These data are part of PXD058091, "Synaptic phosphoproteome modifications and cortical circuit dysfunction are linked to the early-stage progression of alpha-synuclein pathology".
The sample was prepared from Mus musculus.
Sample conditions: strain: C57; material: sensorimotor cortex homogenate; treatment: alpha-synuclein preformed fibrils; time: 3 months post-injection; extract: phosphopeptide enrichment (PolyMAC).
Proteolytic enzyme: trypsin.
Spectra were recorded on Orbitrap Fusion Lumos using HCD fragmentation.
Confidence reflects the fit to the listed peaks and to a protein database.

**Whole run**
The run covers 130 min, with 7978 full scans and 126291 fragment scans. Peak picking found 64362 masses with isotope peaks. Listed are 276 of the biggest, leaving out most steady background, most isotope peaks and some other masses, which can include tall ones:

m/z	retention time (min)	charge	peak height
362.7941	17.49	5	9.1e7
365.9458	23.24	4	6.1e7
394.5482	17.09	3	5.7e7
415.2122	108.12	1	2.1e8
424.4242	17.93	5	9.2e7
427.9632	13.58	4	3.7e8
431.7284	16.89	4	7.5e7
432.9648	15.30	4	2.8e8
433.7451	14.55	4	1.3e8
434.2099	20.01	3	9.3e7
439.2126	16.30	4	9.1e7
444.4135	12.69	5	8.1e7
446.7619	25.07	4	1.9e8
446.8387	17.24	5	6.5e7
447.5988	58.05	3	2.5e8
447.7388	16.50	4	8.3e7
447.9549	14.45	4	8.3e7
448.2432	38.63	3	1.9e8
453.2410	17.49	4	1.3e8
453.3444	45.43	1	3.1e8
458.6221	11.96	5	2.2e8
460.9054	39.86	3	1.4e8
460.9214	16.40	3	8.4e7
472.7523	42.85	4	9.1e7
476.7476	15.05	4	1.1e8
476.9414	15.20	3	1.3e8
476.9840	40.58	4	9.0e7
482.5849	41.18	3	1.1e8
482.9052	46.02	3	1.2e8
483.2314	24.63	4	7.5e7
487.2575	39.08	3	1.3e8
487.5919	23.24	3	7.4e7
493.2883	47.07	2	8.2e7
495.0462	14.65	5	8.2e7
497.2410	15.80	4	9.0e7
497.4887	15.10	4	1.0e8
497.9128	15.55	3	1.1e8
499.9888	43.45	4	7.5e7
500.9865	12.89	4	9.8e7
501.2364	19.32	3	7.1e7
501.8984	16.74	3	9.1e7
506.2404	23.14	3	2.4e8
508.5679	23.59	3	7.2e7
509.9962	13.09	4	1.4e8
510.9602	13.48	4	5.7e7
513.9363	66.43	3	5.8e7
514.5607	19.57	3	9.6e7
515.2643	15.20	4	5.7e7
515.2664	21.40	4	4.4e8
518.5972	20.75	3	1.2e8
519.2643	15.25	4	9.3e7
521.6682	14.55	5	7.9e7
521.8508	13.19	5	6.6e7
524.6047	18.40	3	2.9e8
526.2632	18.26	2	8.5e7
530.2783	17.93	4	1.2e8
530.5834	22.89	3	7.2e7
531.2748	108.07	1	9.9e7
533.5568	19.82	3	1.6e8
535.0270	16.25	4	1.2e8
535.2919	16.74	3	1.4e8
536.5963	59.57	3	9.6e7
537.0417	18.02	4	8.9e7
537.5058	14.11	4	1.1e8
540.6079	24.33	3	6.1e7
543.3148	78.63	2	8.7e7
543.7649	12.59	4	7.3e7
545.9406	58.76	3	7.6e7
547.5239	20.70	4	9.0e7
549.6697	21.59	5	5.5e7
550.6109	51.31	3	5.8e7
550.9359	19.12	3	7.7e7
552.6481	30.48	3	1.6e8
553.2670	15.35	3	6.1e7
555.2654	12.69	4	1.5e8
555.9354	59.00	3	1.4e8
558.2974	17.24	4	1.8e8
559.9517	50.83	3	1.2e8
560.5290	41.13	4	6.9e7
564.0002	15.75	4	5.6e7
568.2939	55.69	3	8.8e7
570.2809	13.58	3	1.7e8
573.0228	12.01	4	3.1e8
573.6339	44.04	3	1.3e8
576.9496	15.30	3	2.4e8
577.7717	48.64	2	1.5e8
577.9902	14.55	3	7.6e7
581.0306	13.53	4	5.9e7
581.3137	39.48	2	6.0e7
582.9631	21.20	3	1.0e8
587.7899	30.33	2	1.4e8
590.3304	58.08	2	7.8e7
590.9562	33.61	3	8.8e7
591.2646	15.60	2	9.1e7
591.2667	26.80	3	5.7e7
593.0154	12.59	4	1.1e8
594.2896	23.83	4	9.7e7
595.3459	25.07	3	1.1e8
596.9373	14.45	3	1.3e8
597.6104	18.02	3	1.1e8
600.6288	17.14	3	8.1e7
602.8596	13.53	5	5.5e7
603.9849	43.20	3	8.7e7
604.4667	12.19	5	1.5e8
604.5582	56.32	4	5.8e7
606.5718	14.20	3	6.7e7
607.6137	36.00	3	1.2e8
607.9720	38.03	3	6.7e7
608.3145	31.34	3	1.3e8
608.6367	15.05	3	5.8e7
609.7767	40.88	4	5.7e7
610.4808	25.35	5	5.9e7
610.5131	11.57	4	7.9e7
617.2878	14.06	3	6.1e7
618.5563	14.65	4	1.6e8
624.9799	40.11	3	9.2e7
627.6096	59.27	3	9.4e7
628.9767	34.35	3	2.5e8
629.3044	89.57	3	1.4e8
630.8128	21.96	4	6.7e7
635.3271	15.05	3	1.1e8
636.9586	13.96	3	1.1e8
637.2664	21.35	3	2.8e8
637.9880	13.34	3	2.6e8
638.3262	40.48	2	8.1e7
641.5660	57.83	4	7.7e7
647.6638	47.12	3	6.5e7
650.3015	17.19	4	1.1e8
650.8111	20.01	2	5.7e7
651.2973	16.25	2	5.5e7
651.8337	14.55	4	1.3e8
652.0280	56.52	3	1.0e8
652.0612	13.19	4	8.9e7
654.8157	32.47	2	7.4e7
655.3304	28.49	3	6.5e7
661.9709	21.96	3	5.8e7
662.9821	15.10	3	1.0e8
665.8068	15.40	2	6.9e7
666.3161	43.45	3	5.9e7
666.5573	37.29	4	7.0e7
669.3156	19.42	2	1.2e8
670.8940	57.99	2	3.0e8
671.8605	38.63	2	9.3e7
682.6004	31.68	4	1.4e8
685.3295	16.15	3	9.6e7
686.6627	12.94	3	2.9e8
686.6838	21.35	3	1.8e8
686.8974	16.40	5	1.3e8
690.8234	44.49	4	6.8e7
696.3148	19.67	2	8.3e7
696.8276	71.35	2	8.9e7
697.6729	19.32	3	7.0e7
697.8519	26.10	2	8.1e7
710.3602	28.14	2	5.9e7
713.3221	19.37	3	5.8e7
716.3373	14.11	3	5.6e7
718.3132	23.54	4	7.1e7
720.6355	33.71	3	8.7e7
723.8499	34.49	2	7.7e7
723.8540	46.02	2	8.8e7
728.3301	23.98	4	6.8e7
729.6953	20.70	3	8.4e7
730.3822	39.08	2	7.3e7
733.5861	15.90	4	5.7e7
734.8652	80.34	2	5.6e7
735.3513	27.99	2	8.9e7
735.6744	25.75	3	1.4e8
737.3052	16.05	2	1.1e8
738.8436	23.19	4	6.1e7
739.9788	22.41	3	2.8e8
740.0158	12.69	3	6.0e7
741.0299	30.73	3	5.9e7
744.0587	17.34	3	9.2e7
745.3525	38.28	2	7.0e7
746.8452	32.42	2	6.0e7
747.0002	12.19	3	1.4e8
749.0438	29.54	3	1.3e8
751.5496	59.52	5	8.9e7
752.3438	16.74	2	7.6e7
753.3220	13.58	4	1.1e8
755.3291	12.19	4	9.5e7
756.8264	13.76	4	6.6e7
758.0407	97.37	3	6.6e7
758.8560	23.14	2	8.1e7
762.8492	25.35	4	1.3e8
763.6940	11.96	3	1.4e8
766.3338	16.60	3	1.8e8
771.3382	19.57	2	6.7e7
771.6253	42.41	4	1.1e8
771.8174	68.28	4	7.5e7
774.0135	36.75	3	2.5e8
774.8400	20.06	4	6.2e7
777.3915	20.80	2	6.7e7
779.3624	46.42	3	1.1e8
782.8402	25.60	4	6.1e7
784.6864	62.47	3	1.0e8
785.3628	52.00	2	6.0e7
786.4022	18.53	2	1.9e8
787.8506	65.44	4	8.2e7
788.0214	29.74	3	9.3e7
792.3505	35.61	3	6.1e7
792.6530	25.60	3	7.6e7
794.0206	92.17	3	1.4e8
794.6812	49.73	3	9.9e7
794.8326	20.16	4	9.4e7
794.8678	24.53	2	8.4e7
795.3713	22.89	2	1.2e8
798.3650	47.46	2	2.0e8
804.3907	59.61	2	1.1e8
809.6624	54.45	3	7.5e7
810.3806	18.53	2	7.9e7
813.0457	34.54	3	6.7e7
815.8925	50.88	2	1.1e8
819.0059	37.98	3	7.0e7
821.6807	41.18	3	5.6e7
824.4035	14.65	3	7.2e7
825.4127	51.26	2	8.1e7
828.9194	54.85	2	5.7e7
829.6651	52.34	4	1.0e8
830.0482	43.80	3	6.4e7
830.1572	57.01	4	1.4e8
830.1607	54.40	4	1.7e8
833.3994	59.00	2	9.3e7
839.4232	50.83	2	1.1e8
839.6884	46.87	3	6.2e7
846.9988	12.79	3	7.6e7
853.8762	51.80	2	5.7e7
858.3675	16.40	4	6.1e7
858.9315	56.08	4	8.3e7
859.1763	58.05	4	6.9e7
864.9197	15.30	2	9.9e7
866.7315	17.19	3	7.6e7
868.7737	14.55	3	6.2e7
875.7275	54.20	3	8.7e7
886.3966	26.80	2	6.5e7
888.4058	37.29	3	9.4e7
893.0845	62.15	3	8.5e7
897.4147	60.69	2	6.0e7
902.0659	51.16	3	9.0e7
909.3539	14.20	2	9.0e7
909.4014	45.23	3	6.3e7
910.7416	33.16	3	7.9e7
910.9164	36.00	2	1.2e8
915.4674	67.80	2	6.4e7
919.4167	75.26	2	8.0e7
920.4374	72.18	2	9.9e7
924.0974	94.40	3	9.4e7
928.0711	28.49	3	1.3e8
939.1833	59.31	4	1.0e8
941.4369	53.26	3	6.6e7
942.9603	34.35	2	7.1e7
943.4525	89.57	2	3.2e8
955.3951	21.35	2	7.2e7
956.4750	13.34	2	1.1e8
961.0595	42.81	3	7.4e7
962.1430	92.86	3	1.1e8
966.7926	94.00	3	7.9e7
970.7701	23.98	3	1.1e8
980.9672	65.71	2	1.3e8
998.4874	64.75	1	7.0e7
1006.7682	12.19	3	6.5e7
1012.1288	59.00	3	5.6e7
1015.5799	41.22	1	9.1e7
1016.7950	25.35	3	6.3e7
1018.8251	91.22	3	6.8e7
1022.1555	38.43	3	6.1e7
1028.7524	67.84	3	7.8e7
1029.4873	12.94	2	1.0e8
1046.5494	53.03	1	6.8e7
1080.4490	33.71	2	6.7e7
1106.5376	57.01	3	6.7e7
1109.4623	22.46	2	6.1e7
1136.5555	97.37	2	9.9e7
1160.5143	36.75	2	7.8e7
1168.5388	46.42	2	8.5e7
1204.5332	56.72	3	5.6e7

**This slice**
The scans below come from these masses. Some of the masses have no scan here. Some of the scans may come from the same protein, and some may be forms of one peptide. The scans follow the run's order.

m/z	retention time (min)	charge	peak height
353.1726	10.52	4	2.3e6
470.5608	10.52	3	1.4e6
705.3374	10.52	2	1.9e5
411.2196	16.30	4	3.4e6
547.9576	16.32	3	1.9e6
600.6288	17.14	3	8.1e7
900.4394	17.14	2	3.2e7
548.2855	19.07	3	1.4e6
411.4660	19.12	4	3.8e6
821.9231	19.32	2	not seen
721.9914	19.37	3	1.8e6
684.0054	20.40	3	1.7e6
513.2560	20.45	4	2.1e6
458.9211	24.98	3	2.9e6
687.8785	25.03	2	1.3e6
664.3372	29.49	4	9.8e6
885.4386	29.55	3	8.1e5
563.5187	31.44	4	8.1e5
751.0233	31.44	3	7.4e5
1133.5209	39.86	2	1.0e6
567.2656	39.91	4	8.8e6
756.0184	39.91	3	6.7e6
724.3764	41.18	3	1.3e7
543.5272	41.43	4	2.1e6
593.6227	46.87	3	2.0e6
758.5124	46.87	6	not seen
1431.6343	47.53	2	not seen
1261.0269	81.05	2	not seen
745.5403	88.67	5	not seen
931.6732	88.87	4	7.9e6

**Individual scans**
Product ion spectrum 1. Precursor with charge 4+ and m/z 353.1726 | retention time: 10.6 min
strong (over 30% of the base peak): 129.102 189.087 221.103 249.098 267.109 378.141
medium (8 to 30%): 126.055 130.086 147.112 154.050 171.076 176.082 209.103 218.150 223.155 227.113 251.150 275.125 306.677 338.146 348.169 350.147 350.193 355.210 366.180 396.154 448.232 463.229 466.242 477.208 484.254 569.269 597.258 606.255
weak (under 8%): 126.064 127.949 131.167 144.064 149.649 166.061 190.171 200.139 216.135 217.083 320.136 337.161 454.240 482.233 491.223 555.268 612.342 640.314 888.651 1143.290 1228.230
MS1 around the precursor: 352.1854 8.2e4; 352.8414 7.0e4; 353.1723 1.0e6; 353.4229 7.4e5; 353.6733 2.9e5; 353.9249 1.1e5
Ion assignments: y(1) +K (147.112) | y(2) +A (218.150) | y(3) +H (355.210) | y(4) +E (484.254) | y(5) +K (612.342) | y(5)++ (306.677) | y(6)++ +S (350.193) | b(2) +SE (217.083) | y(1)-H2O (129.102) | y(1)-NH3 (130.086) | y(2)-H2O (200.139) | y(4)-H2O (466.242) | a(2) (189.087) | internal EHA-H2O (320.136) | internal EHA (338.146) | internal HID (366.180) | internal EEH-H2O (378.141) | internal EEH (396.154) | internal SKEH (482.233)
Top hit: SEEHIDSKEHAK
Conf.: secure

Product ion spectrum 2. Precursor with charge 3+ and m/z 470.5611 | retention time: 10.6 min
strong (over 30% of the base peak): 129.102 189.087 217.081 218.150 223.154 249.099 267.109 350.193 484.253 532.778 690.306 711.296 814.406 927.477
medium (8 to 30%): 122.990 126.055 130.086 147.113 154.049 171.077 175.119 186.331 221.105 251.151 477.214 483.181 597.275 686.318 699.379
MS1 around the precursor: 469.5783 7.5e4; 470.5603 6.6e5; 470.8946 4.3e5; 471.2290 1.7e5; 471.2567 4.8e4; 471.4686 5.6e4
The same neutral mass as scan 1, at another charge and at about the same time. The peaks in common include that scan's b(2), y(1), y(2), y(4) and y(6)++.
Ion assignments: y(1) +K (147.113) | y(2) +A (218.150) | y(4) +EH (484.253) | y(6) +SK (699.379) | y(6)++ (350.193) | y(7) +D (814.406) | y(9)++ +HI (532.778) | b(2) +SE (217.081) | b(4) +EH (483.181) | b(6) +ID (711.296) | y(1)-H2O (129.102) | y(1)-NH3 (130.086) | a(2) (189.087) | internal HI-CO (223.154) | internal EH-H2O (249.099) | internal HI (251.151) | internal EH (267.109)
Top hit: SEEHIDSKEHAK
Conf.: secure

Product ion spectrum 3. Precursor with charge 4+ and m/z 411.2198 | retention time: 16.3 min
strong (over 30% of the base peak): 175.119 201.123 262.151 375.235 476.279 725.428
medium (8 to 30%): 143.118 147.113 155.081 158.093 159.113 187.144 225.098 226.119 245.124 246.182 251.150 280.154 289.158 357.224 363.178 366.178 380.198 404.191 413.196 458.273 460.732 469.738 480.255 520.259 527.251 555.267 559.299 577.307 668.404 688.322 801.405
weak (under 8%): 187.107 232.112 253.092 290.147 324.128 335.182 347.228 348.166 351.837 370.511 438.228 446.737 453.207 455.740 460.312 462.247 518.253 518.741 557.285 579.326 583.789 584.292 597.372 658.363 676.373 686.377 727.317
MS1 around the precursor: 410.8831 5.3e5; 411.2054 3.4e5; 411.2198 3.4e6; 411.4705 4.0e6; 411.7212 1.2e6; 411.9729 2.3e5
Ion assignments: y(1) +R (175.119) | y(2) +S (262.151) | y(3) +L (375.235) | y(4) +T (476.279) | b(3) +DLH (366.178) | b(4) +S (453.207) | b(8)++ (469.738) | b(9)++ +D (527.251) | b(9)+++ (351.837) | b(10)++ +L (583.789) | y(1)-NH3 (158.093) | y(2)-NH3 (245.124) | y(3)-H2O (357.224) | y(4)-H2O (458.273) | y(6)-H2O (686.377) | y(7)-H2O (801.405) | b(3)-H2O (348.166) | b(8)-H2O++ (460.732) | b(9)-NH3++ (518.741) | a(2) (201.123) | internal HS (225.098) | internal LH (251.150) | b(10)++ isotope (584.292)
Top hit: DLHSKNKDDLTLSR
Conf.: secure

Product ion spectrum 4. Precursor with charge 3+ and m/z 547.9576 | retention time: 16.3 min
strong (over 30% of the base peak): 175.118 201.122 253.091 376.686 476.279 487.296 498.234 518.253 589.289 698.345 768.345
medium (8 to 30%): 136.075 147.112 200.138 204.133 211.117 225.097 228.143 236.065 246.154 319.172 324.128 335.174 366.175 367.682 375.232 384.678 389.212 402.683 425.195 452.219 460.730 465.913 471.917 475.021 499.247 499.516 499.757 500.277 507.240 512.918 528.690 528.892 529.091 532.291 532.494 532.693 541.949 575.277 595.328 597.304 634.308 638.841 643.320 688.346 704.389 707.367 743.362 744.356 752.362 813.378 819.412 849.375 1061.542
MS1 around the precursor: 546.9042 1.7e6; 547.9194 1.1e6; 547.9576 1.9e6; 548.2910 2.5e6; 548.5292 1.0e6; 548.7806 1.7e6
Same neutral mass as scan 3, in a different charge state and at about the same time. The peaks in common include that scan's b(3), y(1), y(3) and y(4).
Ion assignments: y(1) +R (175.118) | y(3) +LS (375.232) | y(4) +T (476.279) | y(6) +DL (704.389) | y(7) +D (819.412) | y(9) +NK (1061.542) | y(10)++ +K (595.328) | y(11)++ +S (638.841) | y(12)++ +H (707.367) | y(12)+++ (471.917) | b(3) +DLH (366.175) | b(11)++ (634.308) | b(8)-H2O++ (460.730) | b(10)-NH3++ (575.277) | a(2) (201.122) | precursor-H2O+++ (541.949)
Top hit: DLHSKNKDDLTLSR
Conf.: secure

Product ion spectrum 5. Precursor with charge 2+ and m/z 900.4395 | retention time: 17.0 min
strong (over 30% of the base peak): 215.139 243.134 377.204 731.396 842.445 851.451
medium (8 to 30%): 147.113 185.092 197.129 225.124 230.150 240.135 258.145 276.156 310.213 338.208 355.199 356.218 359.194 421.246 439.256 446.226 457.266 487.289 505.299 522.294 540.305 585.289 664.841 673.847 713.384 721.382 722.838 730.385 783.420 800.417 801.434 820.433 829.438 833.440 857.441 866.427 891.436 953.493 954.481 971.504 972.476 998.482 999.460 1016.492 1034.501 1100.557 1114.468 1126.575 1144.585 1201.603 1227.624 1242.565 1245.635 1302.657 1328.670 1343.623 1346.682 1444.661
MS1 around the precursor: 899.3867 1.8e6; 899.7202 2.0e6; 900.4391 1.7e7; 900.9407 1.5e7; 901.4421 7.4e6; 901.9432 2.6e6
Ion assignments: y(1) +K (147.113) | y(2) +E (276.156) | y(3) +T (377.204) | y(4) +K (505.299) | y(6) +PE (731.396) | y(9) +DTS[Phospho] (1114.468) | y(10) +K (1242.565) | y(11) +T (1343.623) | y(12) +T (1444.661) | y(12)++ (722.838) | b(2) +EL (243.134) | b(3) +I (356.218) | b(4) +T (457.266) | b(7) +TKD (801.434) | y(2)-H2O (258.145) | y(3)-H2O (359.194) | y(4)-H2O (487.289) | y(6)-H2O (713.384) | y(7)-H3PO4 (800.417) | y(9)-H3PO4 (1016.492) | y(10)-H3PO4 (1144.585) | y(11)-H3PO4 (1245.635) | y(12)-H3PO4 (1346.682) | y(12)-H3PO4++ (673.847) | y(13)-H3PO4++ (730.385) | b(2)-H2O (225.124) | b(3)-H2O (338.208) | b(4)-H2O (439.256) | b(5)-H2O (540.305) | b(7)-H2O (783.420) | b(9)-H3PO4 (971.504) | a(2) (215.139) | precursor-H3PO4++ (851.451) | precursor-H2O++ (891.436) | internal TK (230.150) | internal PEK (355.199) | internal TTKD (446.226) | internal PEKTE (585.289)
Top hit: ELITTKDTS[Phospho]PEKTEK
Conf.: secure

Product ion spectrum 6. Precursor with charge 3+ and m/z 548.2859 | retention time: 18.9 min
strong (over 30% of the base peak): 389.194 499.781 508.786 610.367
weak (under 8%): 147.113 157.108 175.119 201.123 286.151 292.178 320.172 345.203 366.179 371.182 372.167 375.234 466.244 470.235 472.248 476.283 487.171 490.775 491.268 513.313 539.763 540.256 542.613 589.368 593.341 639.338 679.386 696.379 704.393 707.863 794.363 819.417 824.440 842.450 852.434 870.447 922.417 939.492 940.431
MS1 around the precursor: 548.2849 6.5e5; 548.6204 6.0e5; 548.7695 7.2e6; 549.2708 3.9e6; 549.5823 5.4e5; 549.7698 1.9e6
Compared with scan 4, the neutral mass is about 0.98 Da heavier. Shared peaks include that scan's b(3), y(1), y(3), y(4), y(6) and y(7). Shifted by that mass, divided by the ion's charge: that scan's y(11)++ to 639.338, y(12)++ to 707.863, y(12)+++ to 472.248.
Ion assignments: y(1) +R (175.119) | y(3) +LS (375.234) | y(4) +T (476.283) | y(5) +L (589.368) | y(6) +D (704.393) | y(7) +D (819.417) | y(11)++ (639.338) | y(12)++ +H (707.863) | y(12)+++ (472.248) | b(3) +DLH (366.179) | b(8)++ (470.235) | y(1)-H2O (157.108) | b(8)-NH3 (922.417) | a(2) (201.123) | precursor-NH3+++ (542.613)
Top hit: DLHSKN[Deamidated]KDDLTLSR
Conf.: probable

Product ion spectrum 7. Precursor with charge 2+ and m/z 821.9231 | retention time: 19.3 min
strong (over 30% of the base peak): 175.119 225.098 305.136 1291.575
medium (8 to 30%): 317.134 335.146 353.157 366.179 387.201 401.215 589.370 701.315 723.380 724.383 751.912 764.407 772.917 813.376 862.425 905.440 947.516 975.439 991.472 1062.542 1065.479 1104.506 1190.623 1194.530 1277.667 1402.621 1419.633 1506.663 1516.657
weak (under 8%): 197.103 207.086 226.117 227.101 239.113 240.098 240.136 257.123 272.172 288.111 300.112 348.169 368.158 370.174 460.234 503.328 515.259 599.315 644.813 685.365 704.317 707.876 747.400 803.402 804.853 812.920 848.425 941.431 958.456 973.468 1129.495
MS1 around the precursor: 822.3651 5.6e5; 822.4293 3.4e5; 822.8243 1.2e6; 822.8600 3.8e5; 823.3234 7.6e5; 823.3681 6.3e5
Same neutral mass as scan 6, at another charge and at about the same time. Shared peaks include scan 6's b(3), y(1), y(5) and y(12)++.
Ion assignments: y(1) +R (175.119) | y(5) (589.370) | y(8) +KDD (947.516) | y(9) +N[Deamidated] (1062.542) | y(10) +K (1190.623) | y(11) +S (1277.667) | y(12)++ +H (707.876) | y(13)++ +L (764.407) | b(3) +DLH (366.179) | y(7)-H2O++ (401.215) | b(3)-H2O (348.169) | precursor-H2O++ (812.920)
Top hit: DLHSKN[Deamidated]KDDLTLSR
Conf.: secure

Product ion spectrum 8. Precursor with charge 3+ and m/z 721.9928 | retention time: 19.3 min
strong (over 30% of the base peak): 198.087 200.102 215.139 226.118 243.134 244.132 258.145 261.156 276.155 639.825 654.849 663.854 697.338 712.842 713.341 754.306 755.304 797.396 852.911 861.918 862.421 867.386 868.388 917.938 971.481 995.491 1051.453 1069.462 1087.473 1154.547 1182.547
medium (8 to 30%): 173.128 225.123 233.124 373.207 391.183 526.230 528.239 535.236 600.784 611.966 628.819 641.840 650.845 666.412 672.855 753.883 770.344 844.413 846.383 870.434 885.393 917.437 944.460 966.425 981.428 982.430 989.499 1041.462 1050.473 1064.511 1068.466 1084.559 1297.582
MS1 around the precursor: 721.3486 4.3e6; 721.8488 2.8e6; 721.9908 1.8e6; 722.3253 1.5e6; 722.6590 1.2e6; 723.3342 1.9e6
Ion assignments: y(2) +EK (276.155) | y(3) +D (391.183) | y(4) +H (528.239) | y(6) +NQ (770.344) | y(8) +PK (995.491) | y(14)++ (846.383) | y(2)-H2O (258.145) | y(9)-H3PO4 (1064.511) | y(11)-H3PO4++ (639.825) | y(12)-H3PO4++ (697.338) | y(13)-H3PO4++ (753.883) | y(14)-H3PO4++ (797.396) | y(15)-H3PO4++ (861.918) | y(16)-NH3++ (966.425) | b(3)-H2O (198.087) | y(15)-H3PO4++ isotope (862.421)
Top hit: GSAQESLDTIS[Phospho]PKNQHDEK
Conf.: probable

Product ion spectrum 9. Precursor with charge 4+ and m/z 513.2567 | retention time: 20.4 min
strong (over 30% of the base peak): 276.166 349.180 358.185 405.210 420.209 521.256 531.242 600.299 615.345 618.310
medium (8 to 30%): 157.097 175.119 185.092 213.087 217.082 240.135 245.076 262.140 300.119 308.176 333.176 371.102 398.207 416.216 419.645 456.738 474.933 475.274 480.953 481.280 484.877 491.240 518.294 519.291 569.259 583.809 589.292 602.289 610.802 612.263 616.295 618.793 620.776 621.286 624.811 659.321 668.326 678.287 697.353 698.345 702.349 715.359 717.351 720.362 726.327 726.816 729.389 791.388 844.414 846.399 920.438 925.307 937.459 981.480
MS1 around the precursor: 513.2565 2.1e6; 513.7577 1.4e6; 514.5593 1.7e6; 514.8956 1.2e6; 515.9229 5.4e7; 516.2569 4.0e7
Ion assignments: y(2) +DK (262.140) | y(3) +A (333.176) | y(4) +S (420.209) | y(5) +T (521.256) | y(6) +P (618.310) | y(7) +P (715.359) | y(7)++ (358.185) | b(6) (720.362) | b(7) +A (791.388) | b(8) +E (920.438) | b(10)++ +KE (589.292) | b(11)++ +A (624.811) | b(12)++ +S (668.326) | y(6)-H2O (600.299) | y(7)-H2O (697.353) | y(7)-H2O++ (349.180) | b(5)-NH3 (602.289) | b(6)-H2O (702.349) | b(11)-NH3++ (616.295) | b(12)-H2O++ (659.321) | internal SP-CO (157.097) | internal SP (185.092) | internal DE-CO (217.082) | internal DE (245.076) | internal KEAS (416.216) | internal PPTSAD (569.259)
Top hit: VKDEFTAEKEASPPTSADK
Conf.: secure

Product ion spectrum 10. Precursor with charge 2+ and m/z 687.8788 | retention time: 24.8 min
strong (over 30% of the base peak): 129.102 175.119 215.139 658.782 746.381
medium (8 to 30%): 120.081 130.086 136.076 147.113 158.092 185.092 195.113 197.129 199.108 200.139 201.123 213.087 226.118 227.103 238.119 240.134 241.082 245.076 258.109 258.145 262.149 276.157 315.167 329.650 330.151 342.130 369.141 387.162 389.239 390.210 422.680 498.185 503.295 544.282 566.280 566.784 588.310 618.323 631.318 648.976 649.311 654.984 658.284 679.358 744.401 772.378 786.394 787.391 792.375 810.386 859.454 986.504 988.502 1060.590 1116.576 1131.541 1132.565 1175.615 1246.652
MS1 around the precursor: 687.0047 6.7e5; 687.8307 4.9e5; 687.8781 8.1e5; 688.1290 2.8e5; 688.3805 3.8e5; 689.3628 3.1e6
Ion assignments: y(1) +K (147.113) | y(2) +E (276.157) | y(3) +L (389.239) | y(9) (1060.590) | y(10) +N[Deamidated] (1175.615) | y(10)++ (588.310) | y(11) +A (1246.652) | b(2) +KA (200.139) | b(3) +N[Deamidated] (315.167) | b(7) (786.394) | y(1)-H2O (129.102) | y(1)-NH3 (130.086) | y(2)-H2O (258.145) | precursor-NH3++ (679.358)
Top hit: KAN[Deamidated]DKLDTVLEK
Conf.: secure

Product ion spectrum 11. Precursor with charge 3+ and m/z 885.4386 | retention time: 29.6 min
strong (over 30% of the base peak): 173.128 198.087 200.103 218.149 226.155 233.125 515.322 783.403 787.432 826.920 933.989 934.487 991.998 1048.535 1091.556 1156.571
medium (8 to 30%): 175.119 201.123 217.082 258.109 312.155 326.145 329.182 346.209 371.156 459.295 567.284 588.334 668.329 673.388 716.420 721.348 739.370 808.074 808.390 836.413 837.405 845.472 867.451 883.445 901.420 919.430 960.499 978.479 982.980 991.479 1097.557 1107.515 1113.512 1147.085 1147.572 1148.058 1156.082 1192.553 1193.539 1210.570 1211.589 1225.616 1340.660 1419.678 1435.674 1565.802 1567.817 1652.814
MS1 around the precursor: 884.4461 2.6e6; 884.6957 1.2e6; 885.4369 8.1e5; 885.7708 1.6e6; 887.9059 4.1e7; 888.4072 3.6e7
Ion assignments: y(2) +AK (218.149) | y(3) +Q (346.209) | y(4) +L (459.295) | y(5) +E (588.334) | y(6) +K (716.420) | y(7) +E (845.472) | y(8) +D (960.499) | y(9) +H (1097.557) | y(10) +Q (1225.616) | y(11) +N[Deamidated] (1340.660) | y(13) +PK (1565.802) | y(13)++ (783.403) | y(14) +S (1652.814) | y(14)++ (826.920) | y(15)++ +I (883.445) | y(16)++ +T (933.989) | y(17)++ +D (991.479) | y(19)++ +SL (1091.556) | y(20)++ +E (1156.082) | y(2)-NH3 (201.123) | y(3)-NH3 (329.182) | y(17)-NH3++ (982.980) | y(20)-H2O++ (1147.085) | y(20)-NH3++ (1147.572) | y(21)-NH3++ (1211.589) | b(3)-H2O (198.087) | b(4)-H2O (326.145) | b(22)-NH3++ (1210.570) | internal AQ (200.103) | internal ES (217.082) | internal PK (226.155) | internal QE (258.109) | y(16)++ isotope (934.487)
Top hit: GSAQESLDTISPKN[Deamidated]QHDEKELQAK
Conf.: probable

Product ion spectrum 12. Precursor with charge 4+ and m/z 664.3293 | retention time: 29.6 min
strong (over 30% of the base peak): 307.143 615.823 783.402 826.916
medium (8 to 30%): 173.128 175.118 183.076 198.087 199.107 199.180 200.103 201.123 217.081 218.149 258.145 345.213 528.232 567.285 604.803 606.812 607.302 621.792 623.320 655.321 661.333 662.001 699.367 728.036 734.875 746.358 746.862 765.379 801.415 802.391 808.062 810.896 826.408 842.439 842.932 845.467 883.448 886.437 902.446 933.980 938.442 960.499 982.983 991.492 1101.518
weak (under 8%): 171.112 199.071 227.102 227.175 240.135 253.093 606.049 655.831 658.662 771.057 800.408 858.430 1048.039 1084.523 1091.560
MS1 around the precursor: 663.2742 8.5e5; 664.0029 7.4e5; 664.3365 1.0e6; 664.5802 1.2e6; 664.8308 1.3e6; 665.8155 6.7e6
Same neutral mass as scan 11, in a different charge state and at about the same time. Recurring here: scan 11's y(7), y(8), y(13)++, y(14)++, y(15)++, y(16)++, y(17)++ and y(19)++.
Ion assignments: y(2) +AK (218.149) | y(7) (845.467) | y(8) +D (960.499) | y(12)++ (734.875) | y(13)++ +P (783.402) | y(14)++ +S (826.916) | y(15)++ +I (883.448) | y(16)++ +T (933.980) | y(17)++ +D (991.492) | y(17)+++ (661.333) | y(18)++ +L (1048.039) | y(19)++ +S (1091.560) | y(19)+++ (728.036) | y(20)+++ +E (771.057) | y(2)-NH3 (201.123) | y(10)-NH3++ (604.803) | y(17)-NH3++ (982.983) | b(3)-H2O (198.087)
Top hit: GSAQESLDTISPKN[Deamidated]QHDEKELQAK
Conf.: favoured
Lower-ranked matches: GSAQESLDTISPKNQ[Deamidated]HDEKELQAK - outside chance
The fragments leave the site open.

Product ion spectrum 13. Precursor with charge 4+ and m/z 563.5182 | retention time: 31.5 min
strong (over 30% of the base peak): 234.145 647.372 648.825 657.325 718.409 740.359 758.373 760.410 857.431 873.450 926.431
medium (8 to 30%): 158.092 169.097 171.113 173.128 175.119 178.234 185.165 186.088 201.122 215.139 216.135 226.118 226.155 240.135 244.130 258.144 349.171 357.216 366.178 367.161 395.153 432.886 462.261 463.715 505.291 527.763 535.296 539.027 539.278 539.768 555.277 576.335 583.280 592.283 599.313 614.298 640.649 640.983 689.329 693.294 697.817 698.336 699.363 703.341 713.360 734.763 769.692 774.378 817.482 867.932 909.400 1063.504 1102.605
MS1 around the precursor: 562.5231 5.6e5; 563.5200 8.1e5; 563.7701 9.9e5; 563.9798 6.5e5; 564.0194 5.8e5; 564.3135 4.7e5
Ion assignments: y(2) +SK (234.145) | y(3) +D (349.171) | y(4) +I (462.261) | y(5) +H (599.313) | y(11)++ (697.817) | y(17)+++ (689.329) | b(2) +AN (186.088) | b(6) (657.325) | b(7) +T (758.373) | b(8) +V (857.431) | y(2)-H2O (216.135) | y(8)-H3PO4 (926.431) | y(8)-H3PO4++ (463.715) | y(9)-H3PO4++ (527.763) | y(10)-H3PO4++ (592.283) | y(11)-H3PO4++ (648.825) | b(7)-H2O (740.359) | b(13)-H3PO4++ (713.360) | a(2) (158.092) | precursor-H3PO4++++ (539.027) | internal DKL (357.216) | internal HID (366.178) | precursor-H3PO4++++ isotope (539.278)
Top hit: ANDKLDTVLEKS[Phospho]EEHIDSK
Conf.: secure
Likely interfering peptide: GLSMAKEGVVAAAEKTK, 3+, precursor 563.98. Ions: b(2) (171.113) | b(3) (258.144) | y(5) (576.335) | y(6) (647.372) | y(7) (718.409) | b(8) (774.378) | y(8) (817.482) | b(9) (873.450)

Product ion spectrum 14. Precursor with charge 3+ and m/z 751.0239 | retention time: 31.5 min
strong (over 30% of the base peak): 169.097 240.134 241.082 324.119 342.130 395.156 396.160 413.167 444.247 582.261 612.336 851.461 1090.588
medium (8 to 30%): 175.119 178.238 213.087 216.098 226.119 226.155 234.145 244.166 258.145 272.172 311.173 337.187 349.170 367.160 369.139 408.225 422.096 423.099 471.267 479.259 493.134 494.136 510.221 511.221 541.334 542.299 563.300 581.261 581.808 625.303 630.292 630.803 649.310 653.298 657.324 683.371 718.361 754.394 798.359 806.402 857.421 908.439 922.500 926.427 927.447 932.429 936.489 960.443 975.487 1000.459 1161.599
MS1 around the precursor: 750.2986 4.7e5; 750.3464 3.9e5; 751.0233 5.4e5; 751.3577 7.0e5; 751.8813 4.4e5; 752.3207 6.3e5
Same neutral mass as scan 13, in a different charge state and at about the same time. The peaks in common include that scan's b(6), b(8), y(2) and y(3).
Ion assignments: y(2) +SK (234.145) | y(3) +D (349.170) | b(5) (542.299) | b(6) +D (657.324) | b(8) +TV (857.421) | y(4)-H2O (444.247) | y(8)-H3PO4 (926.427) | y(14)-H3PO4++ (806.402) | b(17)-H2O++ (1000.459) | precursor-H3PO4+++ (718.361)
Top hit: ANDKLDTVLEKS[Phospho]EEHIDSK
Conf.: favoured
Lower-ranked matches: ANDKLDTVLEKSEEHIDS[Phospho]K - outside chance
The fragments leave the site open.

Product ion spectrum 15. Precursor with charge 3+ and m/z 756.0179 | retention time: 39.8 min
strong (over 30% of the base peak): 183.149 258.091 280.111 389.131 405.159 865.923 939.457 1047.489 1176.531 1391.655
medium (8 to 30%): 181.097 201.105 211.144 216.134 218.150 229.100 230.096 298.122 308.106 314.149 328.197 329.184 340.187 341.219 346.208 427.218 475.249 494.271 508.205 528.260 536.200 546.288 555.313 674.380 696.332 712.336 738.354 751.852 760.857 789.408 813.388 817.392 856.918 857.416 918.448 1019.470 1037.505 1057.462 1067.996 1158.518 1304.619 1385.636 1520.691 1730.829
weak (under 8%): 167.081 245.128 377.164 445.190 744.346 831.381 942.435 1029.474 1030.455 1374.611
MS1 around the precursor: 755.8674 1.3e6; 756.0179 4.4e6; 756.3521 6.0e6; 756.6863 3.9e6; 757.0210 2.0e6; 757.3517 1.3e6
Ion assignments: y(2) +AK (218.150) | y(3) +Q (346.208) | y(4) +E (475.249) | y(5) +A (546.288) | y(6) +K (674.380) | y(7) +D (789.408) | y(8) +E (918.448) | y(9) +E (1047.489) | y(10) +E (1176.531) | y(11) +K (1304.619) | y(12) +S (1391.655) | y(12)++ (696.332) | y(13) +E (1520.691) | y(13)++ (760.857) | y(14)++ +I (817.392) | y(15) +P (1730.829) | y(15)++ (865.923) | y(16)++ +F (939.457) | y(17)++ +C[Carbamidomethyl] (1019.470) | y(18)++ +P (1067.996) | y(18)+++ (712.336) | b(2) +MP (229.100) | b(3) +C[Carbamidomethyl] (389.131) | b(4) +F (536.200) | y(3)-H2O (328.197) | y(3)-NH3 (329.184) | y(9)-H2O (1029.474) | y(9)-NH3 (1030.455) | y(10)-H2O (1158.518) | y(13)-H2O++ (751.852) | y(15)-H2O++ (856.918) | y(15)-NH3++ (857.416) | a(2) (201.105) | a(4) (508.205) | internal PI-CO (183.149) | internal PI (211.144) | internal SK (216.134) | internal PC[Carbamidomethyl]-CO (230.096) | internal FP (245.128) | internal PC[Carbamidomethyl] (258.091) | internal C[Carbamidomethyl]F-CO (280.111) | internal C[Carbamidomethyl]F (308.106) | internal PIE (340.187) | internal PC[Carbamidomethyl]F (405.159) | internal PIES (427.218) | internal PIESK (555.313)
Top hit: MPC[Carbamidomethyl]FPIESKEEEDKAEQAK
Conf.: secure

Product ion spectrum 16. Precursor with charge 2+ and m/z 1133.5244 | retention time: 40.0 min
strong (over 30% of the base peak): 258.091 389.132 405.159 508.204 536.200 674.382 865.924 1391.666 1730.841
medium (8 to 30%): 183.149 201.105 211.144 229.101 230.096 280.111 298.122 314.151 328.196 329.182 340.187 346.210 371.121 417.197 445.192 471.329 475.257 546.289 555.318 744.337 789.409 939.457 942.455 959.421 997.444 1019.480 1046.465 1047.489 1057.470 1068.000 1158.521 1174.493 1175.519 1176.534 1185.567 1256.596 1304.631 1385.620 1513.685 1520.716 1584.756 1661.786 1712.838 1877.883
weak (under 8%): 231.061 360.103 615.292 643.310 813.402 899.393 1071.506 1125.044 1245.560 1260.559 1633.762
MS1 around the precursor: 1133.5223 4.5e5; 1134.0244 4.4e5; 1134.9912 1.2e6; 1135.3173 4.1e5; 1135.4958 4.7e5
The same neutral mass as scan 15, in a different charge state and at about the same time. Shared peaks include that scan's y(11), y(12), y(13), y(15), y(15)++, y(16)++, y(17)++ and y(18)++.
Ion assignments: y(3) +QAK (346.210) | y(4) +E (475.257) | y(5) +A (546.289) | y(6) +K (674.382) | y(7) +D (789.409) | y(9) +EE (1047.489) | y(10) +E (1176.534) | y(11) +K (1304.631) | y(12) +S (1391.666) | y(13) +E (1520.716) | y(15) +PI (1730.841) | y(15)++ (865.924) | y(16) +F (1877.883) | y(16)++ (939.457) | y(17)++ +C[Carbamidomethyl] (1019.480) | y(18)++ +P (1068.000) | b(2) +MP (229.101) | b(3) +C[Carbamidomethyl] (389.132) | b(4) +F (536.200) | y(3)-H2O (328.196) | y(3)-NH3 (329.182) | y(10)-H2O (1158.521) | y(15)-H2O (1712.838) | b(3)-H2O (371.121) | a(2) (201.105) | a(4) (508.204) | internal PI-CO (183.149) | internal PI (211.144) | internal PC[Carbamidomethyl]-CO (230.096) | internal PC[Carbamidomethyl] (258.091) | internal PIE (340.187) | internal PC[Carbamidomethyl]F (405.159) | internal PC[Carbamidomethyl]FPI (615.292) | internal PC[Carbamidomethyl]FPIE (744.337)
Top hit: MPC[Carbamidomethyl]FPIESKEEEDKAEQAK
Conf.: secure

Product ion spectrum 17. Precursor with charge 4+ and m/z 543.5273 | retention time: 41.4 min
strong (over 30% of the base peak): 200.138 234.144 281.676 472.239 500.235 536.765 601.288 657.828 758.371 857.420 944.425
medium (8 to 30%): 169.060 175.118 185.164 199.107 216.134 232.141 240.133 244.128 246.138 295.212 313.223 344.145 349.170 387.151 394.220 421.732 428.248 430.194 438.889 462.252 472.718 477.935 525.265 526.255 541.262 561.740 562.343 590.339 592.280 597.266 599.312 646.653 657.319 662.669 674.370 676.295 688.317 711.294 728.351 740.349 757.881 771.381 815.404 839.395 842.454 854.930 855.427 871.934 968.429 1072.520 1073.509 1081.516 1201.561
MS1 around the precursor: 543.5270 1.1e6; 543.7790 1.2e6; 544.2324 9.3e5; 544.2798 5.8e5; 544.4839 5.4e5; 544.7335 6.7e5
Compared with scan 13, this peptide measures about 79.96 Da lighter. Recurring here: scan 13's b(6), b(7), b(8), y(2), y(3), y(4) and y(5). Shifted by that mass, divided by the ion's charge: scan 13's y(11)++ to 657.828, y(17)+++ to 662.669.
Ion assignments: y(2) +SK (234.144) | y(3) +D (349.170) | y(4) +I (462.252) | y(5) +H (599.312) | y(6) +E (728.351) | y(8) +SE (944.425) | y(8)++ (472.718) | y(9) +K (1072.520) | y(9)++ (536.765) | y(10) +E (1201.561) | y(10)++ (601.288) | y(11)++ +L (657.828) | y(11)+++ (438.889) | y(13)++ +TV (757.881) | y(14)++ +D (815.404) | y(15)++ +L (871.934) | y(17)+++ +DK (662.669) | b(6) (657.319) | b(7) +T (758.371) | b(8) +V (857.420) | b(15)++ (855.427) | b(17)+++ +ID (646.653) | y(2)-H2O (216.134) | y(7)-H2O (839.395) | y(10)-H2O++ (592.280) | b(2)-NH3 (169.060) | b(5)-NH3 (525.265) | b(7)-H2O (740.349) | internal DK (244.128) | internal DKLD (472.239)
Top hit: ANDKLDTVLEKSEEHIDSK
Conf.: secure

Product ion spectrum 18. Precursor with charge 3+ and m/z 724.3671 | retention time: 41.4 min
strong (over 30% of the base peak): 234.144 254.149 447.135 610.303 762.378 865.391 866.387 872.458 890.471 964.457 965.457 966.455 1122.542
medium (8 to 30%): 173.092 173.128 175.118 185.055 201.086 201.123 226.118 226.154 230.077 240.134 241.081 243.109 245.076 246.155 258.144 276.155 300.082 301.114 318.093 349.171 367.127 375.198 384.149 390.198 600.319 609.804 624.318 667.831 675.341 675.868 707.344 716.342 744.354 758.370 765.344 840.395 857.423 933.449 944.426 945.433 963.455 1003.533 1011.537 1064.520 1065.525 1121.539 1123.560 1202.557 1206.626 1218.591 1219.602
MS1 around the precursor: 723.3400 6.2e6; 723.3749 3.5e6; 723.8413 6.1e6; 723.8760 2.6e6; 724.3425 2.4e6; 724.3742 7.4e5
Same neutral mass as scan 17, at another charge and at about the same time. The peaks in common include scan 17's b(7), b(8), y(2), y(3) and y(8).
Ion assignments: y(2) +SK (234.144) | y(3) +D (349.171) | y(8) (944.426) | b(3) +AND (301.114) | b(7) (758.370) | b(8) +V (857.423) | b(8)-NH3 (840.395) | y(8) isotope (945.433)
Top hit: ANDKLDTVLEKSEEHIDSK
Conf.: probable

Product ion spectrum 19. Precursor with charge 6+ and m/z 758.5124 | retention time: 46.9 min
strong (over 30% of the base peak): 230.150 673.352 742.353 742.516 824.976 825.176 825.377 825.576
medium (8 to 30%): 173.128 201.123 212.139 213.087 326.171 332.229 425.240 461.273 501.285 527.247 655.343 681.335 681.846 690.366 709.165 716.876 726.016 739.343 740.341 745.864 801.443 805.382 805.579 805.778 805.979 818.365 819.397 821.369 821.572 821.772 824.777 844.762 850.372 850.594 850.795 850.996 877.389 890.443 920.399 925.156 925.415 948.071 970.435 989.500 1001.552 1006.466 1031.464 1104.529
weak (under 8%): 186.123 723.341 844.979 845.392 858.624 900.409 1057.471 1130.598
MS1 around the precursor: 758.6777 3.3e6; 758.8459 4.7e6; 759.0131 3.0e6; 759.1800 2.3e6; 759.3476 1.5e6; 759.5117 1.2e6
Ion assignments: y(3) +GKK (332.229) | y(4) +E (461.273) | y(6) +PD (673.352) | y(7) +K (801.443) | y(9) +SL (1001.552) | y(9)++ (501.285) | y(10) +E (1130.598) | y(12)++ +TM (681.846) | b(2) +VT (201.123) | b(13)++ (716.876) | y(6)-H2O (655.343) | a(2) (173.128) | internal PDL (326.171) | internal PDLV (425.240) | internal PDEGK (527.247)
Top hit: VTKPDLVHQEAVDKEES[Phospho]YESSGEHES[Phospho]LTMESLKPDEGKK
Conf.: outside chance
Lower-ranked matches: VTKPDLVHQEAVDKEES[Phospho]YES[Phospho]SGEHESLTMESLKPDEGKK - outside chance; VTKPDLVHQEAVDKEESYES[Phospho]SGEHES[Phospho]LTMESLKPDEGKK - outside chance; VTKPDLVHQEAVDKEES[Phospho]YESS[Phospho]GEHESLTMESLKPDEGKK - outside chance
The fragments leave the site open.

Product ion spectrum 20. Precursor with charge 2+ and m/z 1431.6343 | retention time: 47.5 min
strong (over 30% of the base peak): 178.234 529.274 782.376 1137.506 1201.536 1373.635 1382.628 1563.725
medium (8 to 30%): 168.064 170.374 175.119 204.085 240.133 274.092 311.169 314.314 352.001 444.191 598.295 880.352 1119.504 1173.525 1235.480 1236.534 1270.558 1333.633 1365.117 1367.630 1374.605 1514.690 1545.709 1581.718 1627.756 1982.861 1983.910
Ion assignments: y(1) +R (175.119) | y(4) +PQE (529.274) | y(7) +PSS[Phospho] (880.352) | y(10) +PEE (1235.480) | b(11) (1201.536) | b(14) +PSE (1514.690) | b(15) +L (1627.756) | b(18) +PEE (1982.861) | y(5)-H3PO4 (598.295) | y(7)-H3PO4 (782.376) | y(10)-H3PO4 (1137.506) | y(14)-H3PO4 (1563.725) | y(21)-H2O++ (1236.534) | b(13)-H2O (1367.630) | precursor-H3PO4++ (1382.628)
Top hit: STLAQSYTPDHPSELPEEPSS[Phospho]PQER
Conf.: probable

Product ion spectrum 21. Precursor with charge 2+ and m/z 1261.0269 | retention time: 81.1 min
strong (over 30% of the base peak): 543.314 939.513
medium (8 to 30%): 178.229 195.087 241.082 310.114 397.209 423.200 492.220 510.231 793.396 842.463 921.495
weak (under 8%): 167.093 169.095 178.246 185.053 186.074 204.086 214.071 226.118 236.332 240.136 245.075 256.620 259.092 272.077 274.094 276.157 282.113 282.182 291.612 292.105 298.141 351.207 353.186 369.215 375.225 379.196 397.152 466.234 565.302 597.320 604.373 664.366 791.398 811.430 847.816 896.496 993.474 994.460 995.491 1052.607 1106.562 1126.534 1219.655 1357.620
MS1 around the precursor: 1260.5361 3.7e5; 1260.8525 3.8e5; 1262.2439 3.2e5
Ion assignments: y(2) +EK (276.157) | y(3) +V (375.225) | y(5) +PA (543.314) | y(8) +PTT (842.463) | y(9) +P (939.513) | y(10) +L (1052.607) | y(9)-H2O (921.495) | internal TPAV (369.215) | internal PPTT (397.209) | internal PPTTPA (565.302)
Top hit: T[Phospho]NTSGSM[Oxidation]DEGDDYLPPTTPAVEK
Conf.: outside chance
Lower-ranked matches: TNTS[Phospho]GSM[Oxidation]DEGDDYLPPTTPAVEK - outside chance; TNTSGS[Phospho]M[Oxidation]DEGDDYLPPTTPAVEK - outside chance; TNT[Phospho]SGSM[Oxidation]DEGDDYLPPTTPAVEK - outside chance
The fragments leave the site open.

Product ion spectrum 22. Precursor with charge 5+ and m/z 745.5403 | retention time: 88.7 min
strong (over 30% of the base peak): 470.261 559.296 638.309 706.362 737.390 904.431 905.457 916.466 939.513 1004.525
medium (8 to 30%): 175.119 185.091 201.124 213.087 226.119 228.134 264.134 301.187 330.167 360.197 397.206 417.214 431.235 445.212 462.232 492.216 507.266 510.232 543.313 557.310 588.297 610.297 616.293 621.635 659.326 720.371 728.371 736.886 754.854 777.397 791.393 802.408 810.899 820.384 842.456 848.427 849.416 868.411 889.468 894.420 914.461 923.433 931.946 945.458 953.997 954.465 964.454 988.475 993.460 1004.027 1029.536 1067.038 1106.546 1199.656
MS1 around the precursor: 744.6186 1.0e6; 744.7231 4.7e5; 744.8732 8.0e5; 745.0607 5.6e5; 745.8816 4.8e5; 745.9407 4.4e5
Ion assignments: y(5) (543.313) | y(8) +PTT (842.456) | y(9) +P (939.513) | y(9)++ (470.261) | b(5) (510.232) | b(7) +PL (720.371) | b(8) +A (791.393) | b(10) +SD (993.460) | b(11) +I (1106.546) | y(7)-NH3 (728.371) | b(5)-H2O (492.216) | internal PPTT (397.206)
Top hit: GHDLSPLASDILTNTSGSMDEGDDY[Phospho]LPPTTPAVEK
Conf.: uncertain
Likely interfering peptide: NHGVVMPDANKENTLNQLVGAAFGAAGQR, 4+, precursor 745.63. Ions: y(1) (175.119) | y(3) (360.197) | y(4) (431.235) | b(5) (507.266) | y(6) (559.296) | b(6) (638.309) | y(7) (706.362) | y(8) (777.397) | y(10) (905.457) | y(11) (1004.525)

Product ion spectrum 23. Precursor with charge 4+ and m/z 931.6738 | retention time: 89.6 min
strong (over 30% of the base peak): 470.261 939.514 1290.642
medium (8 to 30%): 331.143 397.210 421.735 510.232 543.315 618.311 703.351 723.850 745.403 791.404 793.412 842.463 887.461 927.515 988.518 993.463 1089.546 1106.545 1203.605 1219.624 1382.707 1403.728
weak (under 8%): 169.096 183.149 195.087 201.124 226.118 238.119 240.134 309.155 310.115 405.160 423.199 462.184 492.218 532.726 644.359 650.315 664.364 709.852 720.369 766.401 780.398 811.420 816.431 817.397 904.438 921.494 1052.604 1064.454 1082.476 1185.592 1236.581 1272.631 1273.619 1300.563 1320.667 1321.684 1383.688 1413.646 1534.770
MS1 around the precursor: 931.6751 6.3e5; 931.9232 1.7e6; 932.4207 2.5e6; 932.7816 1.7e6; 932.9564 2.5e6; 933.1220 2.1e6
Ion assignments: y(5) (543.315) | y(6) +T (644.359) | y(7) +T (745.403) | y(8) +P (842.463) | y(8)++ (421.735) | y(9) +P (939.514) | y(9)++ (470.261) | y(10) +L (1052.604) | b(2) +GH (195.087) | b(3) +D (310.115) | b(4) +L (423.199) | b(5) +S (510.232) | b(7) +PL (720.369) | b(8) +A (791.404) | b(10) +SD (993.463) | b(11) +I (1106.545) | b(12) +L (1219.624) | b(13) +T (1320.667) | y(9)-H2O (921.494) | y(24)-H2O++ (1300.563) | b(5)-H2O (492.218) | internal PA (169.096) | internal LS (201.124) | internal PPTT (397.210)
Top hit: GHDLSPLASDILTNTSGSMDEGDDY[Phospho]LPPTTPAVEK
Conf.: outside chance
Lower-ranked matches: GHDLSPLASDILTNTS[Phospho]GSMDEGDDYLPPTTPAVEK - outside chance; GHDLSPLASDILTNTSGS[Phospho]MDEGDDYLPPTTPAVEK - outside chance; GHDLSPLASDILTNT[Phospho]SGSMDEGDDYLPPTTPAVEK - outside chance
The fragments leave the site open.

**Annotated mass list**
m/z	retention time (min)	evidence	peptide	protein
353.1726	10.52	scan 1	SEEHIDSKEHAK	Map2
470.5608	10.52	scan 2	SEEHIDSKEHAK	Map2
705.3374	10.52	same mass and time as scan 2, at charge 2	SEEHIDSKEHAK	Map2
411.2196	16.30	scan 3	DLHSKNKDDLTLSR	Map2
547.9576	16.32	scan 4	DLHSKNKDDLTLSR	Map2
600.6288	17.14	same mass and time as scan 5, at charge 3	ELITTKDTS[Phospho]PEKTEK	Map2
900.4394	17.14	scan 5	ELITTKDTS[Phospho]PEKTEK	Map2
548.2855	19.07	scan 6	DLHSKN[Deamidated]KDDLTLSR	Map2
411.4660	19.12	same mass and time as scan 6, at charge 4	DLHSKN[Deamidated]KDDLTLSR	Map2
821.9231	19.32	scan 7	DLHSKN[Deamidated]KDDLTLSR	Map2
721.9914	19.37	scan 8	GSAQESLDTIS[Phospho]PKNQHDEK	Map2
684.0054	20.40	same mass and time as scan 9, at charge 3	VKDEFTAEKEASPPTSADK	Map2
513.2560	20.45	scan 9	VKDEFTAEKEASPPTSADK	Map2
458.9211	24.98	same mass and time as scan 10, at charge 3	KAN[Deamidated]DKLDTVLEK	Map2
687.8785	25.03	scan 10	KAN[Deamidated]DKLDTVLEK	Map2
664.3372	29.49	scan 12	GSAQESLDTISPKN[Deamidated]QHDEKELQAK (site uncertain)	Map2
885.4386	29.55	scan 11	GSAQESLDTISPKN[Deamidated]QHDEKELQAK	Map2
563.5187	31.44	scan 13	ANDKLDTVLEKS[Phospho]EEHIDSK	Map2
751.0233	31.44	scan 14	ANDKLDTVLEKS[Phospho]EEHIDSK (site uncertain)	Map2
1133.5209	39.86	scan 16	MPC[Carbamidomethyl]FPIESKEEEDKAEQAK	Map2
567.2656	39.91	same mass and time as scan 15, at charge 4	MPC[Carbamidomethyl]FPIESKEEEDKAEQAK	Map2
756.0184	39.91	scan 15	MPC[Carbamidomethyl]FPIESKEEEDKAEQAK	Map2
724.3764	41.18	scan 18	ANDKLDTVLEKSEEHIDSK	Map2
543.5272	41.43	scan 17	ANDKLDTVLEKSEEHIDSK	Map2
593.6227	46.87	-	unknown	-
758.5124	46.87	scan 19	VTKPDLVHQEAVDKEES[Phospho]YESSGEHES[Phospho]LTMESLKPDEGKK (only a guess)	Map2, if the peptide is right
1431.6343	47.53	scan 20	STLAQSYTPDHPSELPEEPSS[Phospho]PQER	Map2
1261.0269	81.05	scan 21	T[Phospho]NTSGSM[Oxidation]DEGDDYLPPTTPAVEK (only a guess)	Map2, if the peptide is right
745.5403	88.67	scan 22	GHDLSPLASDILTNTSGSMDEGDDY[Phospho]LPPTTPAVEK (only a guess)	Map2, if the peptide is right
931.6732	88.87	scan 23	GHDLSPLASDILTNTSGSMDEGDDY[Phospho]LPPTTPAVEK (site uncertain)	Map2

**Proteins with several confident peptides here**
- Scans 1, 2, 3, 4, 5, 6, 7, 8, 9, 10, 11, 12, 13, 14, 15, 16, 17, 18, 20 and 23: 11 peptides of Microtubule-associated protein 2 (Map2, P20357). These scans cover residues 598-621, 635-659, 673-686, 722-775, 927-945, 957-980 and 1005-1019 of its 1828 residues. Scans 19, 21 and 22 may belong here too.